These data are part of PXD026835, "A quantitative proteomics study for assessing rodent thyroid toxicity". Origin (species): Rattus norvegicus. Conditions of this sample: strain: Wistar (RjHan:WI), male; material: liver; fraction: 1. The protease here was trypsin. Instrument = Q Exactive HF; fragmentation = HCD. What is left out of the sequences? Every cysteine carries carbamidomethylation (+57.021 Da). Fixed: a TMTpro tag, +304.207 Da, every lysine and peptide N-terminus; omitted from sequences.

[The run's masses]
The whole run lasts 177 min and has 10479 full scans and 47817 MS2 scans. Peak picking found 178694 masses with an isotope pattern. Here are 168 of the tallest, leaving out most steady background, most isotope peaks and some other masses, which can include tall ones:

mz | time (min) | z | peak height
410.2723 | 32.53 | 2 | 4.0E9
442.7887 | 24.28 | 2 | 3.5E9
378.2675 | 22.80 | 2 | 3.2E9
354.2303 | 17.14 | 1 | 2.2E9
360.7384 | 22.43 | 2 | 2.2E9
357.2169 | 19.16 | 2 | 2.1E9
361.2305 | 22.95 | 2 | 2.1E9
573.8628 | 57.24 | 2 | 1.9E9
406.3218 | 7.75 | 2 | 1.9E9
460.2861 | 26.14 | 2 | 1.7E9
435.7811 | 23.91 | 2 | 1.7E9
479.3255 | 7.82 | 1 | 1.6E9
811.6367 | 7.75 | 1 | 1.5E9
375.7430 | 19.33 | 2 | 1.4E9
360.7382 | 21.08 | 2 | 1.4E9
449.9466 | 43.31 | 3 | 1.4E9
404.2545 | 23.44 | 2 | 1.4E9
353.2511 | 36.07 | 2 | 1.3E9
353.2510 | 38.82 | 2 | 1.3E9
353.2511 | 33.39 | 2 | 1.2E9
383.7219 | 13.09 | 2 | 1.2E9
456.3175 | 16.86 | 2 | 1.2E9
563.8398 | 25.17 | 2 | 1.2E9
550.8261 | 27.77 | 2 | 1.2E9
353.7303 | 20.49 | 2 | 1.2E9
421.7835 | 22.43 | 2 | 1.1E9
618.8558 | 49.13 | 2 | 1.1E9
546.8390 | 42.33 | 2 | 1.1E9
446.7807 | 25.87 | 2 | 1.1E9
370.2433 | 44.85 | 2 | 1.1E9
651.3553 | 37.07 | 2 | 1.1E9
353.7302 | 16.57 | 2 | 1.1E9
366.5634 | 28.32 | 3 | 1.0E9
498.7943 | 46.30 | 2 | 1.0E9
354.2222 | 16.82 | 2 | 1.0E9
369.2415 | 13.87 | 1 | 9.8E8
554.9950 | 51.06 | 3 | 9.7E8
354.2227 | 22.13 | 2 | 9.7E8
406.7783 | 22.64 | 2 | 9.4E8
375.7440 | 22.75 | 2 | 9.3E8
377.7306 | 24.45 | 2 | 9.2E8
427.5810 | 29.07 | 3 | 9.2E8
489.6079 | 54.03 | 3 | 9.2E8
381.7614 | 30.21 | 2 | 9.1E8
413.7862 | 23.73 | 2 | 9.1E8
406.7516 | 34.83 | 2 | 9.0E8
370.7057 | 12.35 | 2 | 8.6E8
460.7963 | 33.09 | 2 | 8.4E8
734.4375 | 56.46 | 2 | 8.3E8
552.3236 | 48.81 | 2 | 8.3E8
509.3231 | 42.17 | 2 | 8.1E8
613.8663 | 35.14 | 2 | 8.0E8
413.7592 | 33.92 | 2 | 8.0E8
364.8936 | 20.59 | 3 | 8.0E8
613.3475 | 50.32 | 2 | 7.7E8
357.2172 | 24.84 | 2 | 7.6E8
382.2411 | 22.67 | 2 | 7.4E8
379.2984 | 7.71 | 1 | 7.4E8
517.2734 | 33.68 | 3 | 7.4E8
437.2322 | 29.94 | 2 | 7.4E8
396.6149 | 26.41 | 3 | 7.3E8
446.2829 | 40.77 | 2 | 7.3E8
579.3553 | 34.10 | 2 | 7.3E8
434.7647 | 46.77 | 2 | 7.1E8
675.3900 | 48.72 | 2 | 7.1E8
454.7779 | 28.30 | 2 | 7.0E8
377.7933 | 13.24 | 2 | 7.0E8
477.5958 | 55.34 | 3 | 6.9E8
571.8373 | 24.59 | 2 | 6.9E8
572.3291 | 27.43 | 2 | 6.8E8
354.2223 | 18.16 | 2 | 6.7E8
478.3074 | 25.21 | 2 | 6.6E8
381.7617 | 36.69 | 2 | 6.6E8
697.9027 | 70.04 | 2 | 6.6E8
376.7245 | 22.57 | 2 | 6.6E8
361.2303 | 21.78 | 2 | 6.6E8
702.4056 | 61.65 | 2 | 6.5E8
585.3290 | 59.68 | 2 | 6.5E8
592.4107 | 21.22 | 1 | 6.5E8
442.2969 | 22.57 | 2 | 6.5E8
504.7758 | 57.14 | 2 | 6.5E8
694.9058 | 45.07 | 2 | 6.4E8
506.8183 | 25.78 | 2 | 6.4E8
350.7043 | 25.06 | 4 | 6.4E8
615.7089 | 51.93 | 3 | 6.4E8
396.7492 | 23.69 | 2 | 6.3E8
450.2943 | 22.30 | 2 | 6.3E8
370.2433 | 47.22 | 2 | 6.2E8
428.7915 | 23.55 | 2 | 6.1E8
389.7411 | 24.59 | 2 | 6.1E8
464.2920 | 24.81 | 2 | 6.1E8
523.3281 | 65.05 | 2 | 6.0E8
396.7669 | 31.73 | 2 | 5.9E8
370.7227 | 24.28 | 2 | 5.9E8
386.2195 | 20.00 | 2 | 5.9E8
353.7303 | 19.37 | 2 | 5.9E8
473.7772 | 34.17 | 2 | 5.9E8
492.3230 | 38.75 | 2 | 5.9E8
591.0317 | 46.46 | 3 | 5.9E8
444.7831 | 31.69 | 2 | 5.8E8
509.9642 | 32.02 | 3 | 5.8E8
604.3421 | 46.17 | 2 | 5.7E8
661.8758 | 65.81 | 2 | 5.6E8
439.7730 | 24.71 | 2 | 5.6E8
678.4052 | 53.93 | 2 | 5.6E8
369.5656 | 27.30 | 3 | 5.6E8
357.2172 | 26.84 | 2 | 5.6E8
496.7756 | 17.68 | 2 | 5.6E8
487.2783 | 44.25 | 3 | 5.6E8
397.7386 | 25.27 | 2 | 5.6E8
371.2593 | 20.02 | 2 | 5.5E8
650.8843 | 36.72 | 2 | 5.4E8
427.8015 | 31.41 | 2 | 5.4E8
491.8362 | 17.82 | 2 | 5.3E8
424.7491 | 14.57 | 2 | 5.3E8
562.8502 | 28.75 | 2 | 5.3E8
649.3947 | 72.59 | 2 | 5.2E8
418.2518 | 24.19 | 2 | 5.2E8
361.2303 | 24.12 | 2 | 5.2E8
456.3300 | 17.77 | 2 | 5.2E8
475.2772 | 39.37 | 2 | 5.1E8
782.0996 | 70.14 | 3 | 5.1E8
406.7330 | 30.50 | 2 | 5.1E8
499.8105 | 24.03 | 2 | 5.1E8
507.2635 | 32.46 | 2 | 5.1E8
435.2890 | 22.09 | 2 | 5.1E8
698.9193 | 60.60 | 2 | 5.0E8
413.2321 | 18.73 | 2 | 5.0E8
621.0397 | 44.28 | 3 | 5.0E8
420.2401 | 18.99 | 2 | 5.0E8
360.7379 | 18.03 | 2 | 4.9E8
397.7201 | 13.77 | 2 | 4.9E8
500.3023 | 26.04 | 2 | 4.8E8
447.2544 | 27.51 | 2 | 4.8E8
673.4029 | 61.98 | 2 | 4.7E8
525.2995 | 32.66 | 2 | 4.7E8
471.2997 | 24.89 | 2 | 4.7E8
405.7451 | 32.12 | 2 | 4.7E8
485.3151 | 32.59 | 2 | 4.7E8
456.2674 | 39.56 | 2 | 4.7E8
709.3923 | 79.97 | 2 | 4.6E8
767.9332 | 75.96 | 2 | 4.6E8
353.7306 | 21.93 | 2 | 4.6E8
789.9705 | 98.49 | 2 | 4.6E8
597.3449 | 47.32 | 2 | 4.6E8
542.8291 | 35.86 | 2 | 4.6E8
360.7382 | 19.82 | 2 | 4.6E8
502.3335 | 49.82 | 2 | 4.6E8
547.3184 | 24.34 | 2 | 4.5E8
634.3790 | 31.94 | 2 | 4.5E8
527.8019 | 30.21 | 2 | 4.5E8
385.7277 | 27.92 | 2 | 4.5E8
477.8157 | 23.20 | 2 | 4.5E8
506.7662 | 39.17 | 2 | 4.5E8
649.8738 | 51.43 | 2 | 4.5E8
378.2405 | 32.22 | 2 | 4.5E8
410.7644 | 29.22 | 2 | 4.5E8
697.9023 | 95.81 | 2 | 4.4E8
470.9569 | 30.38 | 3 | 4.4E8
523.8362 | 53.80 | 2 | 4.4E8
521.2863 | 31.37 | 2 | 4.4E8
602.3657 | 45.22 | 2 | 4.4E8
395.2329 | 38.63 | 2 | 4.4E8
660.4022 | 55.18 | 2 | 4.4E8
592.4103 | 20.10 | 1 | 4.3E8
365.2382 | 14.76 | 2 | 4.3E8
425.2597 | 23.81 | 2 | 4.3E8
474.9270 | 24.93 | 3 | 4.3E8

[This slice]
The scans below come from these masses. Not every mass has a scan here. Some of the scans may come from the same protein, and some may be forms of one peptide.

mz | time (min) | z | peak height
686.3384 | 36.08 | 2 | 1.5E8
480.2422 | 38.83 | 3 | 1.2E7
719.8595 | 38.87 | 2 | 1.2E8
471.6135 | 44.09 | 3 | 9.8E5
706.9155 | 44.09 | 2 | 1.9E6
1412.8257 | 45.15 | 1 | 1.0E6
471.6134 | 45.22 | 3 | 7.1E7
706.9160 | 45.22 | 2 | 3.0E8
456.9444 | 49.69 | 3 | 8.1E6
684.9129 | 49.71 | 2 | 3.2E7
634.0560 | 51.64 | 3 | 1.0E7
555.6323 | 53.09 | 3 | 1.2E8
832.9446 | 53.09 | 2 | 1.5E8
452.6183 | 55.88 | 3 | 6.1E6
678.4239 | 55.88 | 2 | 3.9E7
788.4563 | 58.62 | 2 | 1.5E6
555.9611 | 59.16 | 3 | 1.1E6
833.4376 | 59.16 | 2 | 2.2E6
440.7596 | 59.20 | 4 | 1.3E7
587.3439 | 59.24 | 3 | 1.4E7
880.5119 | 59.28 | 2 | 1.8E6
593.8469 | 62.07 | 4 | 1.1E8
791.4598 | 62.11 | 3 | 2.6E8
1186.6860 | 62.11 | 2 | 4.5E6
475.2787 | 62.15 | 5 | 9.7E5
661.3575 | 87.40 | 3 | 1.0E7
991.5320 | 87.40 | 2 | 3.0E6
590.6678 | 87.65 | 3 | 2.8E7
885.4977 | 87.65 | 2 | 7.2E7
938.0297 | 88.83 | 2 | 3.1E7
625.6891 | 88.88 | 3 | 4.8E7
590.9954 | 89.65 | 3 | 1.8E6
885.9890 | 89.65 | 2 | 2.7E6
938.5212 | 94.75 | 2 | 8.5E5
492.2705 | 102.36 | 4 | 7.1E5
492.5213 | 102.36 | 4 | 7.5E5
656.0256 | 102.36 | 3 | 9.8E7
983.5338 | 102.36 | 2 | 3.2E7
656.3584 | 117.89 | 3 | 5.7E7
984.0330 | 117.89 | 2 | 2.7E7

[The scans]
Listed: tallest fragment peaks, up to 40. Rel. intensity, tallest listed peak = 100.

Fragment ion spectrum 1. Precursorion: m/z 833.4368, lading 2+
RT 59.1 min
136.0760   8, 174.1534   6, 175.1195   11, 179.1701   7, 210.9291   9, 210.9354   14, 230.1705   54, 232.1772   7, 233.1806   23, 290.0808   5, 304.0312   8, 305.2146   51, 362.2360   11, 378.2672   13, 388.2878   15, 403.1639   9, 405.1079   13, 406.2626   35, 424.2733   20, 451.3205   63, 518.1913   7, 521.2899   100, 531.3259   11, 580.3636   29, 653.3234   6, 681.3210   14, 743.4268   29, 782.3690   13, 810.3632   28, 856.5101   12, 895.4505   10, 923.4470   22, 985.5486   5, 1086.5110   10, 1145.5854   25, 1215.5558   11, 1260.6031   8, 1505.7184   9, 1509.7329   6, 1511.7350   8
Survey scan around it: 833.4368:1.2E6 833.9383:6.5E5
Match: TN[Deamidated]CELYEK, 99%
Source protein: Albumin (Alb, P02770)
Interpreted peaks: 136.08 is imm. Y; 290.08 is internal CE; 305.21 is tag ion; 378.27 is a1; 403.16 is internal CEL; 405.11 is internal N[Deamidated]CE; 406.26 is b1; 451.32 is y1; 518.19 is internal N[Deamidated]CEL; 521.29 is b2; 580.36 is y2; 653.32 is a3; 681.32 is b3; 743.43 is y3; 782.37 is a4; 810.36 is b4; 856.51 is y4; 895.45 is a5; 923.45 is b5; 985.55 is y5; 1086.51 is b6; 1145.59 is y6; 1215.56 is b7; 1260.60 is y7

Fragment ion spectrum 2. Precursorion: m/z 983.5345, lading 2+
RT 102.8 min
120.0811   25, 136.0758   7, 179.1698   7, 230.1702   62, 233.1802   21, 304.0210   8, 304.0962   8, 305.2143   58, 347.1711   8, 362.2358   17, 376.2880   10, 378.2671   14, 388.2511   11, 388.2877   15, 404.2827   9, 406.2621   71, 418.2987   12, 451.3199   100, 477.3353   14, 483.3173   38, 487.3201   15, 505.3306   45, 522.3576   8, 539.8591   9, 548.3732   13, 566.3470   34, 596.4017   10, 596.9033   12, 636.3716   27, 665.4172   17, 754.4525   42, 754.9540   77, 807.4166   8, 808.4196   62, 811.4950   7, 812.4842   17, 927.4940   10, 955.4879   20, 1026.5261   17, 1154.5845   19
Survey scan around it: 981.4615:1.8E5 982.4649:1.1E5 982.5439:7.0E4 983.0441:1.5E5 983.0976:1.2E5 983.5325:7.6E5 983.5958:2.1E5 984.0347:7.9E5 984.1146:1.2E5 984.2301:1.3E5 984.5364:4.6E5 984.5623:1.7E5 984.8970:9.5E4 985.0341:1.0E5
Match: TVMGDFAQFVDK, 99%
Source protein: Albumin (Alb, P02770)
Interpreted peaks: 120.08 is imm. F; 304.10 is internal MGD; 305.21 is tag ion; 347.17 is internal FAQ; 378.27 is a1; 406.26 is b1; 451.32 is y1; 477.34 is a2; 487.32 is b2-H2O; 505.33 is b2; 566.35 is y2; 636.37 is b3; 665.42 is y3; 808.42 is b5; 812.48 is y4; 927.49 is a6; 955.49 is b6; 1026.53 is b7; 1154.58 is b8

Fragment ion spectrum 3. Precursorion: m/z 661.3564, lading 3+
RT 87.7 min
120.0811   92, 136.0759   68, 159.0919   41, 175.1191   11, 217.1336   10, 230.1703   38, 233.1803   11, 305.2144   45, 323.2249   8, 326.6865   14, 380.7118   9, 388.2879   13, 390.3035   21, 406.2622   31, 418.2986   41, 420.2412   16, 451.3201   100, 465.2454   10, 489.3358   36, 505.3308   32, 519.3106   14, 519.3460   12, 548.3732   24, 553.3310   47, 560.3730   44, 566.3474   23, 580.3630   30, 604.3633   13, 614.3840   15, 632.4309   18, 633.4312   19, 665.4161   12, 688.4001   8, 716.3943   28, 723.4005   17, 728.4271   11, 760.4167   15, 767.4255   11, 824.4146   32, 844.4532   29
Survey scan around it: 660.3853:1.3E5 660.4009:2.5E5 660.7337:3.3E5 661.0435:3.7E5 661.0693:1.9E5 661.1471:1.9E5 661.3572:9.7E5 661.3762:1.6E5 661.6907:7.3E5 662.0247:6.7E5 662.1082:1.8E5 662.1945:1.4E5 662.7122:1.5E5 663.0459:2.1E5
Compared with scan 2, this peptide measures about 15.99 Da heavier. Recurring here: scan 2's b1, b2, y1, y2 and y3. Moved by the same mass: that scan's b5 to 824.41.
Match: TVM[Oxidation]GDFAQFVDK, 85% / TFYQIGDSWEK, 5%
The evidence is split between these peptides.
Source protein: Albumin (Alb, P02770)
Interpreted peaks (top candidate): 120.08 is imm. F; 305.21 is tag ion; 406.26 is b1; 451.32 is y1; 505.33 is b2; 566.35 is y2; 665.42 is y3; 760.42 is b5-CH4SO; 824.41 is b5

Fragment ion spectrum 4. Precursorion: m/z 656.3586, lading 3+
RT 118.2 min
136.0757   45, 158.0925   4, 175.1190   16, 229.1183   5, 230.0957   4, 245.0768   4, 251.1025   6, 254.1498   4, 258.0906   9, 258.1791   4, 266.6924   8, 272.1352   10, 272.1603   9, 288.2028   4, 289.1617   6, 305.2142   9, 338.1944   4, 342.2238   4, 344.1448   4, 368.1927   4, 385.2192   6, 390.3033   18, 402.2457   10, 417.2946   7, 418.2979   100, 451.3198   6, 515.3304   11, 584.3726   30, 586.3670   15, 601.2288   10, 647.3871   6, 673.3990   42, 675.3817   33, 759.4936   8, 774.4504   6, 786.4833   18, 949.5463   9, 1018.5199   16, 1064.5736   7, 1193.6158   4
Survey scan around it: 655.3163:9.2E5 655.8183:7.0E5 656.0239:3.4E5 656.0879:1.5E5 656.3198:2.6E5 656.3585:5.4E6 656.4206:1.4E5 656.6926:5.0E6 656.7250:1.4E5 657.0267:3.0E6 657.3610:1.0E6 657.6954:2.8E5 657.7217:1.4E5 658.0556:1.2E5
Match: LPCVEDYLSAILNR, 99%
Source protein: Albumin (Alb, P02770)
Interpreted peaks: 136.08 is imm. Y; 158.09 is y1-NH3; 175.12 is y1; 229.12 is internal VE; 230.10 is internal PC-CO; 245.08 is internal ED; 254.15 is internal LSA-H2O; 258.09 is internal PC; 272.14 is y2-NH3; 272.16 is internal LSA; 289.16 is y2; 305.21 is tag ion; 344.14 is internal VED; 385.22 is y3-NH3; 390.30 is a1; 402.25 is y3; 418.30 is b1; 515.33 is y4; 586.37 is y5; 601.23 is internal PCVED; 647.39 is a3; 673.40 is y6; 675.38 is b3; 774.45 is b4; 786.48 is y7; 949.55 is y8; 1018.52 is b6; 1064.57 is y9; 1193.62 is y10

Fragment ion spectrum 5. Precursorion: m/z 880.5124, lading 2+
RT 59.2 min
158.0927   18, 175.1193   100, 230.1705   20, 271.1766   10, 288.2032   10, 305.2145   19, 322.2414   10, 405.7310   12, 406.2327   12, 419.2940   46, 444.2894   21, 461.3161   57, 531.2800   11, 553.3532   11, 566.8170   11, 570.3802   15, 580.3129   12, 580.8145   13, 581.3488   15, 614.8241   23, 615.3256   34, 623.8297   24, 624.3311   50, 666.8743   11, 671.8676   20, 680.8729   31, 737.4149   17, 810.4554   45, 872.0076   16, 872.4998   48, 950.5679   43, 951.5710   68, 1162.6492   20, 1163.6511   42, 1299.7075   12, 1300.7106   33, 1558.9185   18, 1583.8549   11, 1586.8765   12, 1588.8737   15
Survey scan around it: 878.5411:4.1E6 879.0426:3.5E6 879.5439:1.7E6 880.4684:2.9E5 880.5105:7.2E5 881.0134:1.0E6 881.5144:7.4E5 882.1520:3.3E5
Match: RHPDYSVSLLLR, 99%
Source protein: Albumin (Alb, P02770)
Interpreted peaks: 158.09 is y1-NH3; 175.12 is y1; 271.18 is y2-NH3; 288.20 is y2; 305.21 is tag ion; 461.32 is b1; 570.38 is a2; 580.31 is b7²⁺; 580.81 is b7²⁺+i; 581.35 is b2-NH3; 614.82 is b8-H2O²⁺; 615.33 is b8-H2O²⁺+i; 623.83 is b8²⁺; 810.46 is b4; 950.57 is y8; 1162.65 is y10; 1299.71 is y11

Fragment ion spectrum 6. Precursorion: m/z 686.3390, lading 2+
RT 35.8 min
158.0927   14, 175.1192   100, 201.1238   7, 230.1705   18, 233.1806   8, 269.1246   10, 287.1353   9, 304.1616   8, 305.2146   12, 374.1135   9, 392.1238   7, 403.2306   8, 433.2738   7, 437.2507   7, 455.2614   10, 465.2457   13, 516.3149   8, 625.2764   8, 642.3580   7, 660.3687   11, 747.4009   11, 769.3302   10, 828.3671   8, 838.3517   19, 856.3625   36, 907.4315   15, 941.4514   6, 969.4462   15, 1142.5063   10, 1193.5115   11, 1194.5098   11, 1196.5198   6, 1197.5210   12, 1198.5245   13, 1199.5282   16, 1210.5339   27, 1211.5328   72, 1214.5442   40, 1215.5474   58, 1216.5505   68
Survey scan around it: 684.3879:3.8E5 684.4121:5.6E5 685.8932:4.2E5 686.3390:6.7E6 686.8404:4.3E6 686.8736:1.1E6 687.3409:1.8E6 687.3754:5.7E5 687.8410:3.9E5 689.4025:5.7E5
Match: CCSGSLVER, 99%
Source protein: Albumin (Alb, P02770)
Interpreted peaks: 158.09 is y1-NH3; 175.12 is y1; 287.14 is y2-NH3; 304.16 is y2; 305.21 is tag ion; 392.12 is internal CSGS; 403.23 is y3; 437.25 is a1; 465.25 is b1; 516.31 is y4; 625.28 is b2; 642.36 is y6-H2O; 660.37 is y6; 747.40 is y7; 769.33 is b4; 828.37 is a5; 838.35 is b5-H2O; 856.36 is b5; 907.43 is y8; 941.45 is a6; 969.45 is b6

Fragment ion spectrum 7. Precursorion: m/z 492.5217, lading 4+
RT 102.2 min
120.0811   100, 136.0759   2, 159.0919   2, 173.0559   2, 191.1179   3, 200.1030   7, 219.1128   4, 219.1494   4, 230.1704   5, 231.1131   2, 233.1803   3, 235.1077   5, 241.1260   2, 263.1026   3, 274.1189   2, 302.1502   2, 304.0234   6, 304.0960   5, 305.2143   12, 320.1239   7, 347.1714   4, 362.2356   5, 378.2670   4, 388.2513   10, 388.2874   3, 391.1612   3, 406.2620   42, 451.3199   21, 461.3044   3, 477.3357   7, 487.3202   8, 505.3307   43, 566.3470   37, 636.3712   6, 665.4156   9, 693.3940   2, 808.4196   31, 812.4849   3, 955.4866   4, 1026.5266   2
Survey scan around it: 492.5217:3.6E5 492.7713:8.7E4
Match: TVMGDFAQFVDK as its M+1 isotope, 99%
Source protein: Albumin (Alb, P02770)
Interpreted peaks: 120.08 is imm. F; 173.06 is internal GD; 191.12 is internal FA-CO; 200.10 is internal AQ; 219.11 is internal FA; 235.11 is internal DF-CO; 263.10 is internal DF; 304.10 is internal MGD; 305.21 is tag ion; 320.12 is internal GDF; 347.17 is internal FAQ; 378.27 is a1; 391.16 is internal GDFA; 406.26 is b1; 451.32 is y1; 477.34 is a2; 487.32 is b2-H2O; 505.33 is b2; 566.35 is y2; 636.37 is b3; 665.42 is y3; 693.39 is b4; 808.42 is b5; 812.48 is y4; 955.49 is b6; 1026.53 is b7

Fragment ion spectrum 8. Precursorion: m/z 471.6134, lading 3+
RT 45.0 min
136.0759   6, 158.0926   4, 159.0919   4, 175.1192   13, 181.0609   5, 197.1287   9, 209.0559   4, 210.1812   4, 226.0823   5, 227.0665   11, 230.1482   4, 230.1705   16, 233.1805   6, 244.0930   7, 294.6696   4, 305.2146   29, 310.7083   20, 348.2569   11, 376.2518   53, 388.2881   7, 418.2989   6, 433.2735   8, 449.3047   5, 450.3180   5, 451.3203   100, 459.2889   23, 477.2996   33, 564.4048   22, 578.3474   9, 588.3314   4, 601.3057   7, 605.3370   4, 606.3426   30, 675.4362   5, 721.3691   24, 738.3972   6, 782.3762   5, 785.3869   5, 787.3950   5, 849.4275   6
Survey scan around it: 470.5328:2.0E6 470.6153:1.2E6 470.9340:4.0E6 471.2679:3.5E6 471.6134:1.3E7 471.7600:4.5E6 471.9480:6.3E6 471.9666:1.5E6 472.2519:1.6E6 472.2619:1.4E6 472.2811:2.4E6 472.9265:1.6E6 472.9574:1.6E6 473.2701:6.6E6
Match: ATEDQLK, 99%
Source protein: Albumin (Alb, P02770)
Interpreted peaks: 244.09 is internal DQ; 305.21 is tag ion; 348.26 is a1; 376.25 is b1; 449.30 is a2; 451.32 is y1; 459.29 is b2-H2O; 477.30 is b2; 564.40 is y2; 578.35 is a3; 588.33 is b3-H2O; 606.34 is b3; 675.44 is y3-NH3; 721.37 is b4; 849.43 is b5

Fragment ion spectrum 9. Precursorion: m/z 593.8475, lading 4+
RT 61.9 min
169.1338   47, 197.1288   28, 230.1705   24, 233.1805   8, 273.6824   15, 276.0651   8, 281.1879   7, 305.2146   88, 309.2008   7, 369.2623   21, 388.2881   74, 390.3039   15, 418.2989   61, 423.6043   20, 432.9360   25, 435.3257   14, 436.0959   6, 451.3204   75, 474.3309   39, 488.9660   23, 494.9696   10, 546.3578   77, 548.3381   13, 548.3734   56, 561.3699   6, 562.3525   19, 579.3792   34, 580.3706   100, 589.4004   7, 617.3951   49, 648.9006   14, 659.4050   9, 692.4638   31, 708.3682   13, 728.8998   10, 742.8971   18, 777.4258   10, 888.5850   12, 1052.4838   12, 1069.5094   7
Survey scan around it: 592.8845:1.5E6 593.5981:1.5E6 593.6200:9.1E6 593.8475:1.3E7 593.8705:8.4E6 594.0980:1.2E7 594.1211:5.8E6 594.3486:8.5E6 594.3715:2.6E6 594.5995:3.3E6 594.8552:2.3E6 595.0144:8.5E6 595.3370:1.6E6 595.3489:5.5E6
Match: LQACCDKPVLQK, 99%
Source protein: Albumin (Alb, P02770)
Interpreted peaks: 305.21 is tag ion; 390.30 is a1; 418.30 is b1; 436.10 is internal CCD; 451.32 is y1; 546.36 is b2; 561.37 is y2-H2O; 562.35 is y2-NH3; 579.38 is y2; 589.40 is a3; 617.40 is b3; 692.46 is y3; 708.37 is internal CDK; 742.90 is b7²⁺; 777.43 is b4; 888.59 is y5; 1052.48 is b6

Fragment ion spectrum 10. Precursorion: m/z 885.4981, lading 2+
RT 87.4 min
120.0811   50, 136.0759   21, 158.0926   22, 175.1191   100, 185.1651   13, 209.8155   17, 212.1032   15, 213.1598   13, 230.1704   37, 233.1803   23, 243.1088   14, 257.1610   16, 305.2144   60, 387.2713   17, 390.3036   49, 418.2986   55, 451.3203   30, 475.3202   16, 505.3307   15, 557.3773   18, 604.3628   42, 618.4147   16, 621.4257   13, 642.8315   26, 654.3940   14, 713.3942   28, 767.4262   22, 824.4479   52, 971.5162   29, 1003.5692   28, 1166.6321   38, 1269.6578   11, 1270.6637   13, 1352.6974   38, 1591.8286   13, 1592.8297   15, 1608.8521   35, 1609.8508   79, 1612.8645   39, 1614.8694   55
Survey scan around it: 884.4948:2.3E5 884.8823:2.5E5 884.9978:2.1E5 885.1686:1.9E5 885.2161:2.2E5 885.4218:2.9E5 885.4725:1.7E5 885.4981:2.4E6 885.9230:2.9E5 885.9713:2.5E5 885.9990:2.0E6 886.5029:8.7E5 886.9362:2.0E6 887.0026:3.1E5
Match: LGEYGFQNAVLVR, 99%
Source protein: Albumin (Alb, P02770)
Interpreted peaks: 120.08 is imm. F; 136.08 is imm. Y; 158.09 is y1-NH3; 175.12 is y1; 185.17 is internal VL-CO; 213.16 is internal VL; 243.11 is internal QN; 257.16 is y2-NH3; 305.21 is tag ion; 387.27 is y3; 390.30 is a1; 418.30 is b1; 475.32 is b2; 557.38 is y5; 604.36 is b3; 654.39 is y6-NH3; 767.43 is b4; 824.45 is b5; 971.52 is b6; 1003.57 is y9; 1166.63 is y10; 1352.70 is y12

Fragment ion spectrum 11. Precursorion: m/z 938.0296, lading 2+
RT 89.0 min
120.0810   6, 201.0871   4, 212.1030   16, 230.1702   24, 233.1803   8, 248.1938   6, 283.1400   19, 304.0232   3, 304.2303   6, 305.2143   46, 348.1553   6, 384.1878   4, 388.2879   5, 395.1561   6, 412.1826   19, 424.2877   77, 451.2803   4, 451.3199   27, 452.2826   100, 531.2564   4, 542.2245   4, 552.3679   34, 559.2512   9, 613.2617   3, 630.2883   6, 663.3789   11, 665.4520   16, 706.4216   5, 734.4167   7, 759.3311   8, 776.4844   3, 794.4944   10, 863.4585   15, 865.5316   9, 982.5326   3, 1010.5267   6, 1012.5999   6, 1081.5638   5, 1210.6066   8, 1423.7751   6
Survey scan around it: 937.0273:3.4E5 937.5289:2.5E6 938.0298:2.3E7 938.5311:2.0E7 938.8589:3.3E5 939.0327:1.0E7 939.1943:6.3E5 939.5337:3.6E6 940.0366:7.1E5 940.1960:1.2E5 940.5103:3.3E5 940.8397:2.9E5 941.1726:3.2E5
Match: FPNAEFAEITK, 99%
Source protein: Albumin (Alb, P02770)
Interpreted peaks: 120.08 is imm. F; 201.09 is internal AE; 212.10 is internal PN; 283.14 is internal PNA; 305.21 is tag ion; 348.16 is internal AEF; 412.18 is internal PNAE; 424.29 is a1; 451.32 is y1; 452.28 is b1; 552.37 is y2; 559.25 is internal PNAEF; 630.29 is internal PNAEFA; 663.38 is b3; 665.45 is y3; 706.42 is a4; 734.42 is b4; 776.48 is y4-H2O; 794.49 is y4; 863.46 is b5; 865.53 is y5; 982.53 is a6; 1010.53 is b6; 1012.60 is y6; 1081.56 is b7; 1210.61 is b8; 1423.78 is y10

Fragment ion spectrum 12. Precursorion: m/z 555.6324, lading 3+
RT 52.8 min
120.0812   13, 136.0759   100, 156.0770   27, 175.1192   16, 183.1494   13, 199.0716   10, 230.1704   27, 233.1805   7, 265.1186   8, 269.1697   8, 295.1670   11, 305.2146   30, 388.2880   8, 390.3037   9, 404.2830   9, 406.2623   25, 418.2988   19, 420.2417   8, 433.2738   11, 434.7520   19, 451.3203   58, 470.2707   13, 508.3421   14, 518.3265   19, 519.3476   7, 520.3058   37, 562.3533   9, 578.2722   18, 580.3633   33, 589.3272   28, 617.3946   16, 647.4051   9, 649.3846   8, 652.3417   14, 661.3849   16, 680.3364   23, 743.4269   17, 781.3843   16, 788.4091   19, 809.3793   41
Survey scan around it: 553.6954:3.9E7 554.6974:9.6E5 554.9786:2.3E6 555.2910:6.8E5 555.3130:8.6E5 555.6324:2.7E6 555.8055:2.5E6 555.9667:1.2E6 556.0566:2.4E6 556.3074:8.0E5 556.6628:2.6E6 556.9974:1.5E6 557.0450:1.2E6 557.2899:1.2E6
Against scan 1, this peptide measures about 0.98 Da lighter. Shared peaks include scan 1's b1, y1, y2 and y3. Moved by the same mass: scan 1's b2 to 520.31, b3 to 680.34, b4 to 809.38.
Match: TNCELYEK, 99%
Source protein: Albumin (Alb, P02770)
Interpreted peaks: 136.08 is imm. Y; 305.21 is tag ion; 406.26 is b1; 420.24 is y4-NH3²⁺; 451.32 is y1; 520.31 is b2; 562.35 is y2-H2O; 580.36 is y2; 652.34 is a3; 680.34 is b3; 743.43 is y3; 781.38 is a4; 809.38 is b4

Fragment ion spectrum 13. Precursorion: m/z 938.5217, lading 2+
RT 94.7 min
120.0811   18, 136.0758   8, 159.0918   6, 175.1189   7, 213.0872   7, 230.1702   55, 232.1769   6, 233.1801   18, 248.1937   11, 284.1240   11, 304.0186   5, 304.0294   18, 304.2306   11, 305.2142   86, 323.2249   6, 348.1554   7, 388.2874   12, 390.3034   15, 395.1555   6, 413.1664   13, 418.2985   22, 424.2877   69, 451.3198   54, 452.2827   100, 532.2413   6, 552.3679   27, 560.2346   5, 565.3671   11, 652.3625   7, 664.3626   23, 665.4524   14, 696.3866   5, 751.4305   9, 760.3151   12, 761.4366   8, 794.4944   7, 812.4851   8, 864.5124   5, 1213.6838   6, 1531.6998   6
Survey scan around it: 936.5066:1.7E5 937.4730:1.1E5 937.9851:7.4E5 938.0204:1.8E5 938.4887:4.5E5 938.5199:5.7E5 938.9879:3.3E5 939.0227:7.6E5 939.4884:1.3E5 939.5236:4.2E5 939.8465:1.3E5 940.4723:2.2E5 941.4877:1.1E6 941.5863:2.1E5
Relative to scan 11, the neutral mass is about 0.98 Da heavier. Recurring here: that scan's b1, y1, y2, y3 and y4. Moved by the same mass: scan 11's b3 to 664.36.
Match: FPN[Deamidated]AEFAEITK, 95%
Source protein: Albumin (Alb, P02770)
Interpreted peaks: 120.08 is imm. F; 213.09 is internal PN[Deamidated]; 284.12 is internal PN[Deamidated]A; 305.21 is tag ion; 348.16 is internal AEF; 413.17 is internal PN[Deamidated]AE; 424.29 is a1; 451.32 is y1; 452.28 is b1; 552.37 is y2; 560.23 is internal PN[Deamidated]AEF; 664.36 is b3; 665.45 is y3; 794.49 is y4

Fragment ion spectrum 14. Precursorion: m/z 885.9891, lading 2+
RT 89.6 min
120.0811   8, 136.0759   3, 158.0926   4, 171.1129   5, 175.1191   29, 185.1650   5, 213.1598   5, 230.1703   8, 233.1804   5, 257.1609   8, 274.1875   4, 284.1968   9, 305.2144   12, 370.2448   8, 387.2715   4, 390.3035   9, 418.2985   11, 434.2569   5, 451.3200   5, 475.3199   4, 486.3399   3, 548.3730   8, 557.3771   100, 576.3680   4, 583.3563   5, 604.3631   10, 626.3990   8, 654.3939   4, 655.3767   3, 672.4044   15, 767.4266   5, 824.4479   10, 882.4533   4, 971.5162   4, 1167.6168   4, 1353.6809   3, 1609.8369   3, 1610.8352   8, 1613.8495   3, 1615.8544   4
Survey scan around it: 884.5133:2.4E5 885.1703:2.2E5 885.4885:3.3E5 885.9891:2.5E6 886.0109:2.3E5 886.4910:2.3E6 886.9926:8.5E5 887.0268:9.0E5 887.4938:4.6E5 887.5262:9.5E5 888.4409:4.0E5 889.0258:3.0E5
Compared with scan 10, the neutral mass is about 0.98 Da heavier. Shared peaks include that scan's b2, b3, b4, b5, b6, y1, y3 and y5. Moved by the same mass: that scan's y10 to 1167.62, y12 to 1353.68.
Match: LGEYGFQN[Deamidated]AVLVR, 99%
Source protein: Albumin (Alb, P02770)
Interpreted peaks: 120.08 is imm. F; 136.08 is imm. Y; 158.09 is y1-NH3; 171.11 is internal AV; 175.12 is y1; 185.17 is internal VL-CO; 213.16 is internal VL; 257.16 is y2-NH3; 274.19 is y2; 284.20 is internal AVL; 305.21 is tag ion; 370.24 is y3-NH3; 387.27 is y3; 390.30 is a1; 418.30 is b1; 475.32 is b2; 486.34 is y4; 557.38 is y5; 576.37 is a3; 604.36 is b3; 655.38 is y6-NH3; 672.40 is y6; 767.43 is b4; 824.45 is b5; 971.52 is b6; 1167.62 is y10; 1353.68 is y12

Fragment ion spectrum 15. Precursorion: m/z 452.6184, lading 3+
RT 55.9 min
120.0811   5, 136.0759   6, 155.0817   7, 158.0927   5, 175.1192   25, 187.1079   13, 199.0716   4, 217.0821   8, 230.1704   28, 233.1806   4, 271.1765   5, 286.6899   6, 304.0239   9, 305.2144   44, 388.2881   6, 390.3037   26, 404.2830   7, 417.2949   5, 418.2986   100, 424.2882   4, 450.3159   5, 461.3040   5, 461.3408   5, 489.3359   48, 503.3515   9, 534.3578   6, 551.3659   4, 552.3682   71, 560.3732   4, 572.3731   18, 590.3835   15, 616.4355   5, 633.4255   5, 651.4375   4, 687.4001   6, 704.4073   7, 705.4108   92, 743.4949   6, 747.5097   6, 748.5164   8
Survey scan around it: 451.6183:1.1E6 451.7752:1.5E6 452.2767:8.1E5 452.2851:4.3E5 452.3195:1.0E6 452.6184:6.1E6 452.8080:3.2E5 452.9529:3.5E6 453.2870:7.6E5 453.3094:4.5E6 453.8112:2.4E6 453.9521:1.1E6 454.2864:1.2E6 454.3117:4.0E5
Match: LATDVTK, 98%
Source protein: Albumin (Alb, P02770)
Interpreted peaks: 199.07 is internal TD-H2O; 217.08 is internal TD; 305.21 is tag ion; 390.30 is a1; 418.30 is b1; 461.34 is a2; 489.34 is b2; 534.36 is y2-H2O; 552.37 is y2; 572.37 is b3-H2O; 590.38 is b3; 633.43 is y3-H2O; 651.44 is y3; 687.40 is b4-H2O; 705.41 is b4

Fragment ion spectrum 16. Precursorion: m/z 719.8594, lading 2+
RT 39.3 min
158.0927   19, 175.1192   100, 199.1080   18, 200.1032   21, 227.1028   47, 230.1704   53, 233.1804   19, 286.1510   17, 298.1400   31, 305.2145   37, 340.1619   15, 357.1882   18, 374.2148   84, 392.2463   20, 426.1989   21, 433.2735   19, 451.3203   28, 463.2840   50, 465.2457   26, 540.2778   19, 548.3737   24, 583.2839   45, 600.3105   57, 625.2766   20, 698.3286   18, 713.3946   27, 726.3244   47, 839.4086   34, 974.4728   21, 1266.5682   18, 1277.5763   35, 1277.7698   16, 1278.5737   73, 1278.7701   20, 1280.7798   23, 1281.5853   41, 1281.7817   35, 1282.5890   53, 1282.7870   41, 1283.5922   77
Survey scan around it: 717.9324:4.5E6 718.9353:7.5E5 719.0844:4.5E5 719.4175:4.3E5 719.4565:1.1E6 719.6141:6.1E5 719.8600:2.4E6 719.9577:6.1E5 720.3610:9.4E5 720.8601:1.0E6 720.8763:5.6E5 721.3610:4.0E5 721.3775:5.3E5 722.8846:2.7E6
Match: CCTLPEAQR, 99%
Source protein: Albumin (Alb, P02770)
Interpreted peaks: 158.09 is y1-NH3; 175.12 is y1; 286.15 is y2-NH3; 298.14 is internal PEA; 305.21 is tag ion; 357.19 is y3-NH3; 374.21 is y3; 426.20 is internal PEAQ; 465.25 is b1; 583.28 is y5-NH3; 600.31 is y5; 625.28 is b2; 698.33 is a3; 713.39 is y6; 726.32 is b3; 839.41 is b4; 974.47 is y8

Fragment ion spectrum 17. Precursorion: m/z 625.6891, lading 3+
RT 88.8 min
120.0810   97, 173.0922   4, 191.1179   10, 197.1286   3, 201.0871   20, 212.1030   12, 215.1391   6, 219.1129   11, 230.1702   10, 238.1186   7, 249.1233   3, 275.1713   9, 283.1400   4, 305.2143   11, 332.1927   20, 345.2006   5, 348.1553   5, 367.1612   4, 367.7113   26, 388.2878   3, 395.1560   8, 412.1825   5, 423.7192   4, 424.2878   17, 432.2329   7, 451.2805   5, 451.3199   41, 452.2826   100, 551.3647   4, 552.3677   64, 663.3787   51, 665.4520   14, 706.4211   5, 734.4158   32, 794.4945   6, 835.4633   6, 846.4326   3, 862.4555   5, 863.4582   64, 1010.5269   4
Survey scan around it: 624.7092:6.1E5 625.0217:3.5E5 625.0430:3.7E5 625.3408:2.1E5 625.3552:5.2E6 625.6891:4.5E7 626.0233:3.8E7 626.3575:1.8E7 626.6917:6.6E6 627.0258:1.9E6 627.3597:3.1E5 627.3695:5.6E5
The same neutral mass as scan 11, at another charge and at about the same time. The peaks in common include scan 11's b3, b4, b5, b6, y1, y2, y3 and y4.
Match: FPNAEFAEITK, 99%
Source protein: Albumin (Alb, P02770)
Interpreted peaks: 120.08 is imm. F; 173.09 is internal AE-CO; 191.12 is internal FA-CO; 197.13 is internal IT-H2O; 201.09 is internal AE; 212.10 is internal PN; 215.14 is internal IT; 219.11 is internal FA; 283.14 is internal PNA; 305.21 is tag ion; 348.16 is internal AEF; 412.18 is internal PNAE; 424.29 is a1; 451.32 is y1; 452.28 is b1; 552.37 is y2; 663.38 is b3; 665.45 is y3; 706.42 is a4; 734.42 is b4; 794.49 is y4; 835.46 is a5; 846.43 is b5-NH3; 863.46 is b5; 1010.53 is b6

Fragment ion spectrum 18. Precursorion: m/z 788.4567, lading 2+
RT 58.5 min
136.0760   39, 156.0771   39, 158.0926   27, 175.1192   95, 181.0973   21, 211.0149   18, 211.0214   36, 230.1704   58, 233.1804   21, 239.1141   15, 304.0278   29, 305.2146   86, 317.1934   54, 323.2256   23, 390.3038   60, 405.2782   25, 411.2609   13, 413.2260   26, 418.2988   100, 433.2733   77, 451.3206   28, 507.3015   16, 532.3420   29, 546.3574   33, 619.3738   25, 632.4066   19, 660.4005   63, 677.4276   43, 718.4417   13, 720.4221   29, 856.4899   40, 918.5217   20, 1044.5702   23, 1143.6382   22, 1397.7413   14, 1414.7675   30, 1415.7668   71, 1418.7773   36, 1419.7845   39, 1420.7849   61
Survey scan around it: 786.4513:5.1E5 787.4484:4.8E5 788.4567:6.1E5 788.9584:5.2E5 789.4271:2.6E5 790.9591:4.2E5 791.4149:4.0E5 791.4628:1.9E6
Match: QVSTPTLVEAAR, 99%
Source protein: Albumin (Alb, P02770)
Interpreted peaks: 158.09 is y1-NH3; 175.12 is y1; 305.21 is tag ion; 317.19 is y3; 405.28 is a1; 411.26 is internal PTLV; 433.27 is b1; 532.34 is b2; 619.37 is b3; 720.42 is b4; 856.49 is y8; 918.52 is b6; 1044.57 is y10; 1143.64 is y11

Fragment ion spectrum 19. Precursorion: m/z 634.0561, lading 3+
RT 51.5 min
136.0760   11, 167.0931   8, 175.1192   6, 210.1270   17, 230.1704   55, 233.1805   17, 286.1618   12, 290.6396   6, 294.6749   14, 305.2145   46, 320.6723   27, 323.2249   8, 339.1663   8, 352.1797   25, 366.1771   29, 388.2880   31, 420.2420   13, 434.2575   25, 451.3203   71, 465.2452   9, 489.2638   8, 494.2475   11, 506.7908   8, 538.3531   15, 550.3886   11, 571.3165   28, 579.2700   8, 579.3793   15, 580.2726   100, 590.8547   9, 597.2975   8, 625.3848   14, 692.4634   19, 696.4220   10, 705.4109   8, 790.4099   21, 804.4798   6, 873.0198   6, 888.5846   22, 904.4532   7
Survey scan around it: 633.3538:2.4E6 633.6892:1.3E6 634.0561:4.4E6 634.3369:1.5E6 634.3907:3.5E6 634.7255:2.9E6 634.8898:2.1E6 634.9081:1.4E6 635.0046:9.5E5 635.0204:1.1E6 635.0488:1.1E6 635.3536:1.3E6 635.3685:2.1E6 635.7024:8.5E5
Relative to scan 9, this peptide measures about 472.21 Da lighter. Shared peaks include that scan's y1, y2, y3 and y5. Shifted by that mass, divided by the ion's charge: scan 9's b6 to 580.27 (b2 here), b7²⁺ to 506.79 (b3²⁺ here).
Match: CDKPVLQK, 99%
Source protein: Albumin (Alb, P02770)
Interpreted peaks: 305.21 is tag ion; 451.32 is y1; 465.25 is b1; 506.79 is b3²⁺; 579.38 is y2; 580.27 is b2; 692.46 is y3; 888.58 is y5

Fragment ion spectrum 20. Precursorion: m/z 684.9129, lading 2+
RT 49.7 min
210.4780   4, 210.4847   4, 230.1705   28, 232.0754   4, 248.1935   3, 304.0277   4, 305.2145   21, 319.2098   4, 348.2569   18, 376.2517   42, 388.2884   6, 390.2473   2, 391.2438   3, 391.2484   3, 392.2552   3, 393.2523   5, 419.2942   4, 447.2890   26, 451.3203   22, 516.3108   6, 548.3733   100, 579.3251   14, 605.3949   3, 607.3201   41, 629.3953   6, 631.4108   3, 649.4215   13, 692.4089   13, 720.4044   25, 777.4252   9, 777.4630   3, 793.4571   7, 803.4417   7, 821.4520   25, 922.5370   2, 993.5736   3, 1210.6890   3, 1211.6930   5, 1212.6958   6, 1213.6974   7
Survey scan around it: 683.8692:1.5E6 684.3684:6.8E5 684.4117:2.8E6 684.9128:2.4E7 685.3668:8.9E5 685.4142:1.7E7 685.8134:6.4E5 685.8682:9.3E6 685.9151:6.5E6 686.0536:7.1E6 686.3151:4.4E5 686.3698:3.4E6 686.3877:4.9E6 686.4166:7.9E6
Match: AACLTPK, 99%
Source protein: Albumin (Alb, P02770)
Interpreted peaks: 232.08 is internal AC; 305.21 is tag ion; 348.26 is a1; 376.25 is b1; 419.29 is a2; 447.29 is b2; 451.32 is y1; 548.37 is y2; 579.33 is a3; 607.32 is b3; 631.41 is y3-H2O; 649.42 is y3; 692.41 is a4; 720.40 is b4; 793.46 is a5; 803.44 is b5-H2O; 821.45 is b5; 922.54 is y5; 993.57 is y6

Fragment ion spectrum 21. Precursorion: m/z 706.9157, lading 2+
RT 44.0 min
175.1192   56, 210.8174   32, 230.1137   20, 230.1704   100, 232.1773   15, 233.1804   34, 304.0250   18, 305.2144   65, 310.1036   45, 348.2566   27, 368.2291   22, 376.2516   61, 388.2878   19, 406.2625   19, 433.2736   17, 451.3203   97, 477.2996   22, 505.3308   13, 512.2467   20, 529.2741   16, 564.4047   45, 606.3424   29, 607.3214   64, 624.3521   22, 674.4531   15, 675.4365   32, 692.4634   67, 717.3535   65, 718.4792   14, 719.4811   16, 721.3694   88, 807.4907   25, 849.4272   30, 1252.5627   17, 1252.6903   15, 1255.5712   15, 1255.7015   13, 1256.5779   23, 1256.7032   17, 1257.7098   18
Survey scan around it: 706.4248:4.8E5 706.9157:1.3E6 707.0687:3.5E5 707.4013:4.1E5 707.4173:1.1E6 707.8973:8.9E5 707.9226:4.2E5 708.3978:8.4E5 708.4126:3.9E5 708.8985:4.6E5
The same neutral mass as scan 8, in a different charge state. The peaks in common include that scan's b1, b2, b3, b4, b5, y1 and y2.
Match: ATEDQLK, 99%
Source protein: Albumin (Alb, P02770)
Interpreted peaks: 305.21 is tag ion; 348.26 is a1; 376.25 is b1; 451.32 is y1; 477.30 is b2; 564.40 is y2; 606.34 is b3; 674.45 is y3-H2O; 675.44 is y3-NH3; 692.46 is y3; 721.37 is b4; 807.49 is y4; 849.43 is b5

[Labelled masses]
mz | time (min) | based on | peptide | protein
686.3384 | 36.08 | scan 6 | CCSGSLVER | Alb
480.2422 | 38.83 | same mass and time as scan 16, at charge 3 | CCTLPEAQR | Alb
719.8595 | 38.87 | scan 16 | CCTLPEAQR | Alb
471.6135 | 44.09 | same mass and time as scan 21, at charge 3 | ATEDQLK | Alb
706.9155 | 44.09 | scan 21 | ATEDQLK | Alb
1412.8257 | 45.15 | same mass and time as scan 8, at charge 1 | ATEDQLK | Alb
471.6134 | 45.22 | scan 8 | ATEDQLK | Alb
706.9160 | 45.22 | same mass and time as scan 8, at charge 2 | ATEDQLK | Alb
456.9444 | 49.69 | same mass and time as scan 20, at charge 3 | AACLTPK | Alb
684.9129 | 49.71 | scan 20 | AACLTPK | Alb
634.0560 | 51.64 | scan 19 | CDKPVLQK | Alb
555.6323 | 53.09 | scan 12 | TNCELYEK | Alb
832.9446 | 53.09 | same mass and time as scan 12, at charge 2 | TNCELYEK | Alb
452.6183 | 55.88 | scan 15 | LATDVTK | Alb
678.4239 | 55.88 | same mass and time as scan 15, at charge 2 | LATDVTK | Alb
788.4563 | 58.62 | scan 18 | QVSTPTLVEAAR | Alb
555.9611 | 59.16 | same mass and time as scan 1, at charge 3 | TN[Deamidated]CELYEK | Alb
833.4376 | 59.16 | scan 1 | TN[Deamidated]CELYEK | Alb
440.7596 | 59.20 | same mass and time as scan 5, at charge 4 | RHPDYSVSLLLR | Alb
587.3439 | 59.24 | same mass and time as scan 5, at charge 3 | RHPDYSVSLLLR | Alb
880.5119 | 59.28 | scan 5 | RHPDYSVSLLLR | Alb
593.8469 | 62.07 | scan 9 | LQACCDKPVLQK | Alb
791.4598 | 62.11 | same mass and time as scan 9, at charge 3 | LQACCDKPVLQK | Alb
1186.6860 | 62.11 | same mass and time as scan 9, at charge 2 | LQACCDKPVLQK | Alb
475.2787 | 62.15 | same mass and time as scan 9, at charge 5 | LQACCDKPVLQK | Alb
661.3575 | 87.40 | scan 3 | TVM[Oxidation]GDFAQFVDK | Alb
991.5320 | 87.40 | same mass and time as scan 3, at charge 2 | TVM[Oxidation]GDFAQFVDK | Alb
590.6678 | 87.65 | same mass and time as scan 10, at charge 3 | LGEYGFQNAVLVR | Alb
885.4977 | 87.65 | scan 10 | LGEYGFQNAVLVR | Alb
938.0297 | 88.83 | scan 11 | FPNAEFAEITK | Alb
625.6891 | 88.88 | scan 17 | FPNAEFAEITK | Alb
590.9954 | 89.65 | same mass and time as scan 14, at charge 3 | LGEYGFQN[Deamidated]AVLVR | Alb
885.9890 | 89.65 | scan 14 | LGEYGFQN[Deamidated]AVLVR | Alb
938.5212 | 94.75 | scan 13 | FPN[Deamidated]AEFAEITK | Alb
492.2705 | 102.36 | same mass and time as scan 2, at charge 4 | TVMGDFAQFVDK | Alb
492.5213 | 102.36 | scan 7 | TVMGDFAQFVDK as its M+1 isotope | Alb
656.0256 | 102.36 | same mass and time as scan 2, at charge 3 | TVMGDFAQFVDK | Alb
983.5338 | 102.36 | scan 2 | TVMGDFAQFVDK | Alb
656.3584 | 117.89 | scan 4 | LPCVEDYLSAILNR | Alb
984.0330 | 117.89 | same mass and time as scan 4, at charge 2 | LPCVEDYLSAILNR | Alb

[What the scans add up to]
- Scans 1, 2, 3, 4, 5, 6, 7, 8, 9, 10, 11, 12, 13, 14, 15, 16, 17, 18, 19, 20 and 21: 14 peptides of Albumin (Alb, P02770). These scans cover residues 199-205, 247-264, 299-310, 361-372, 414-434, 441-452, 461-483, 500-508 and 563-581 of its 608 residues.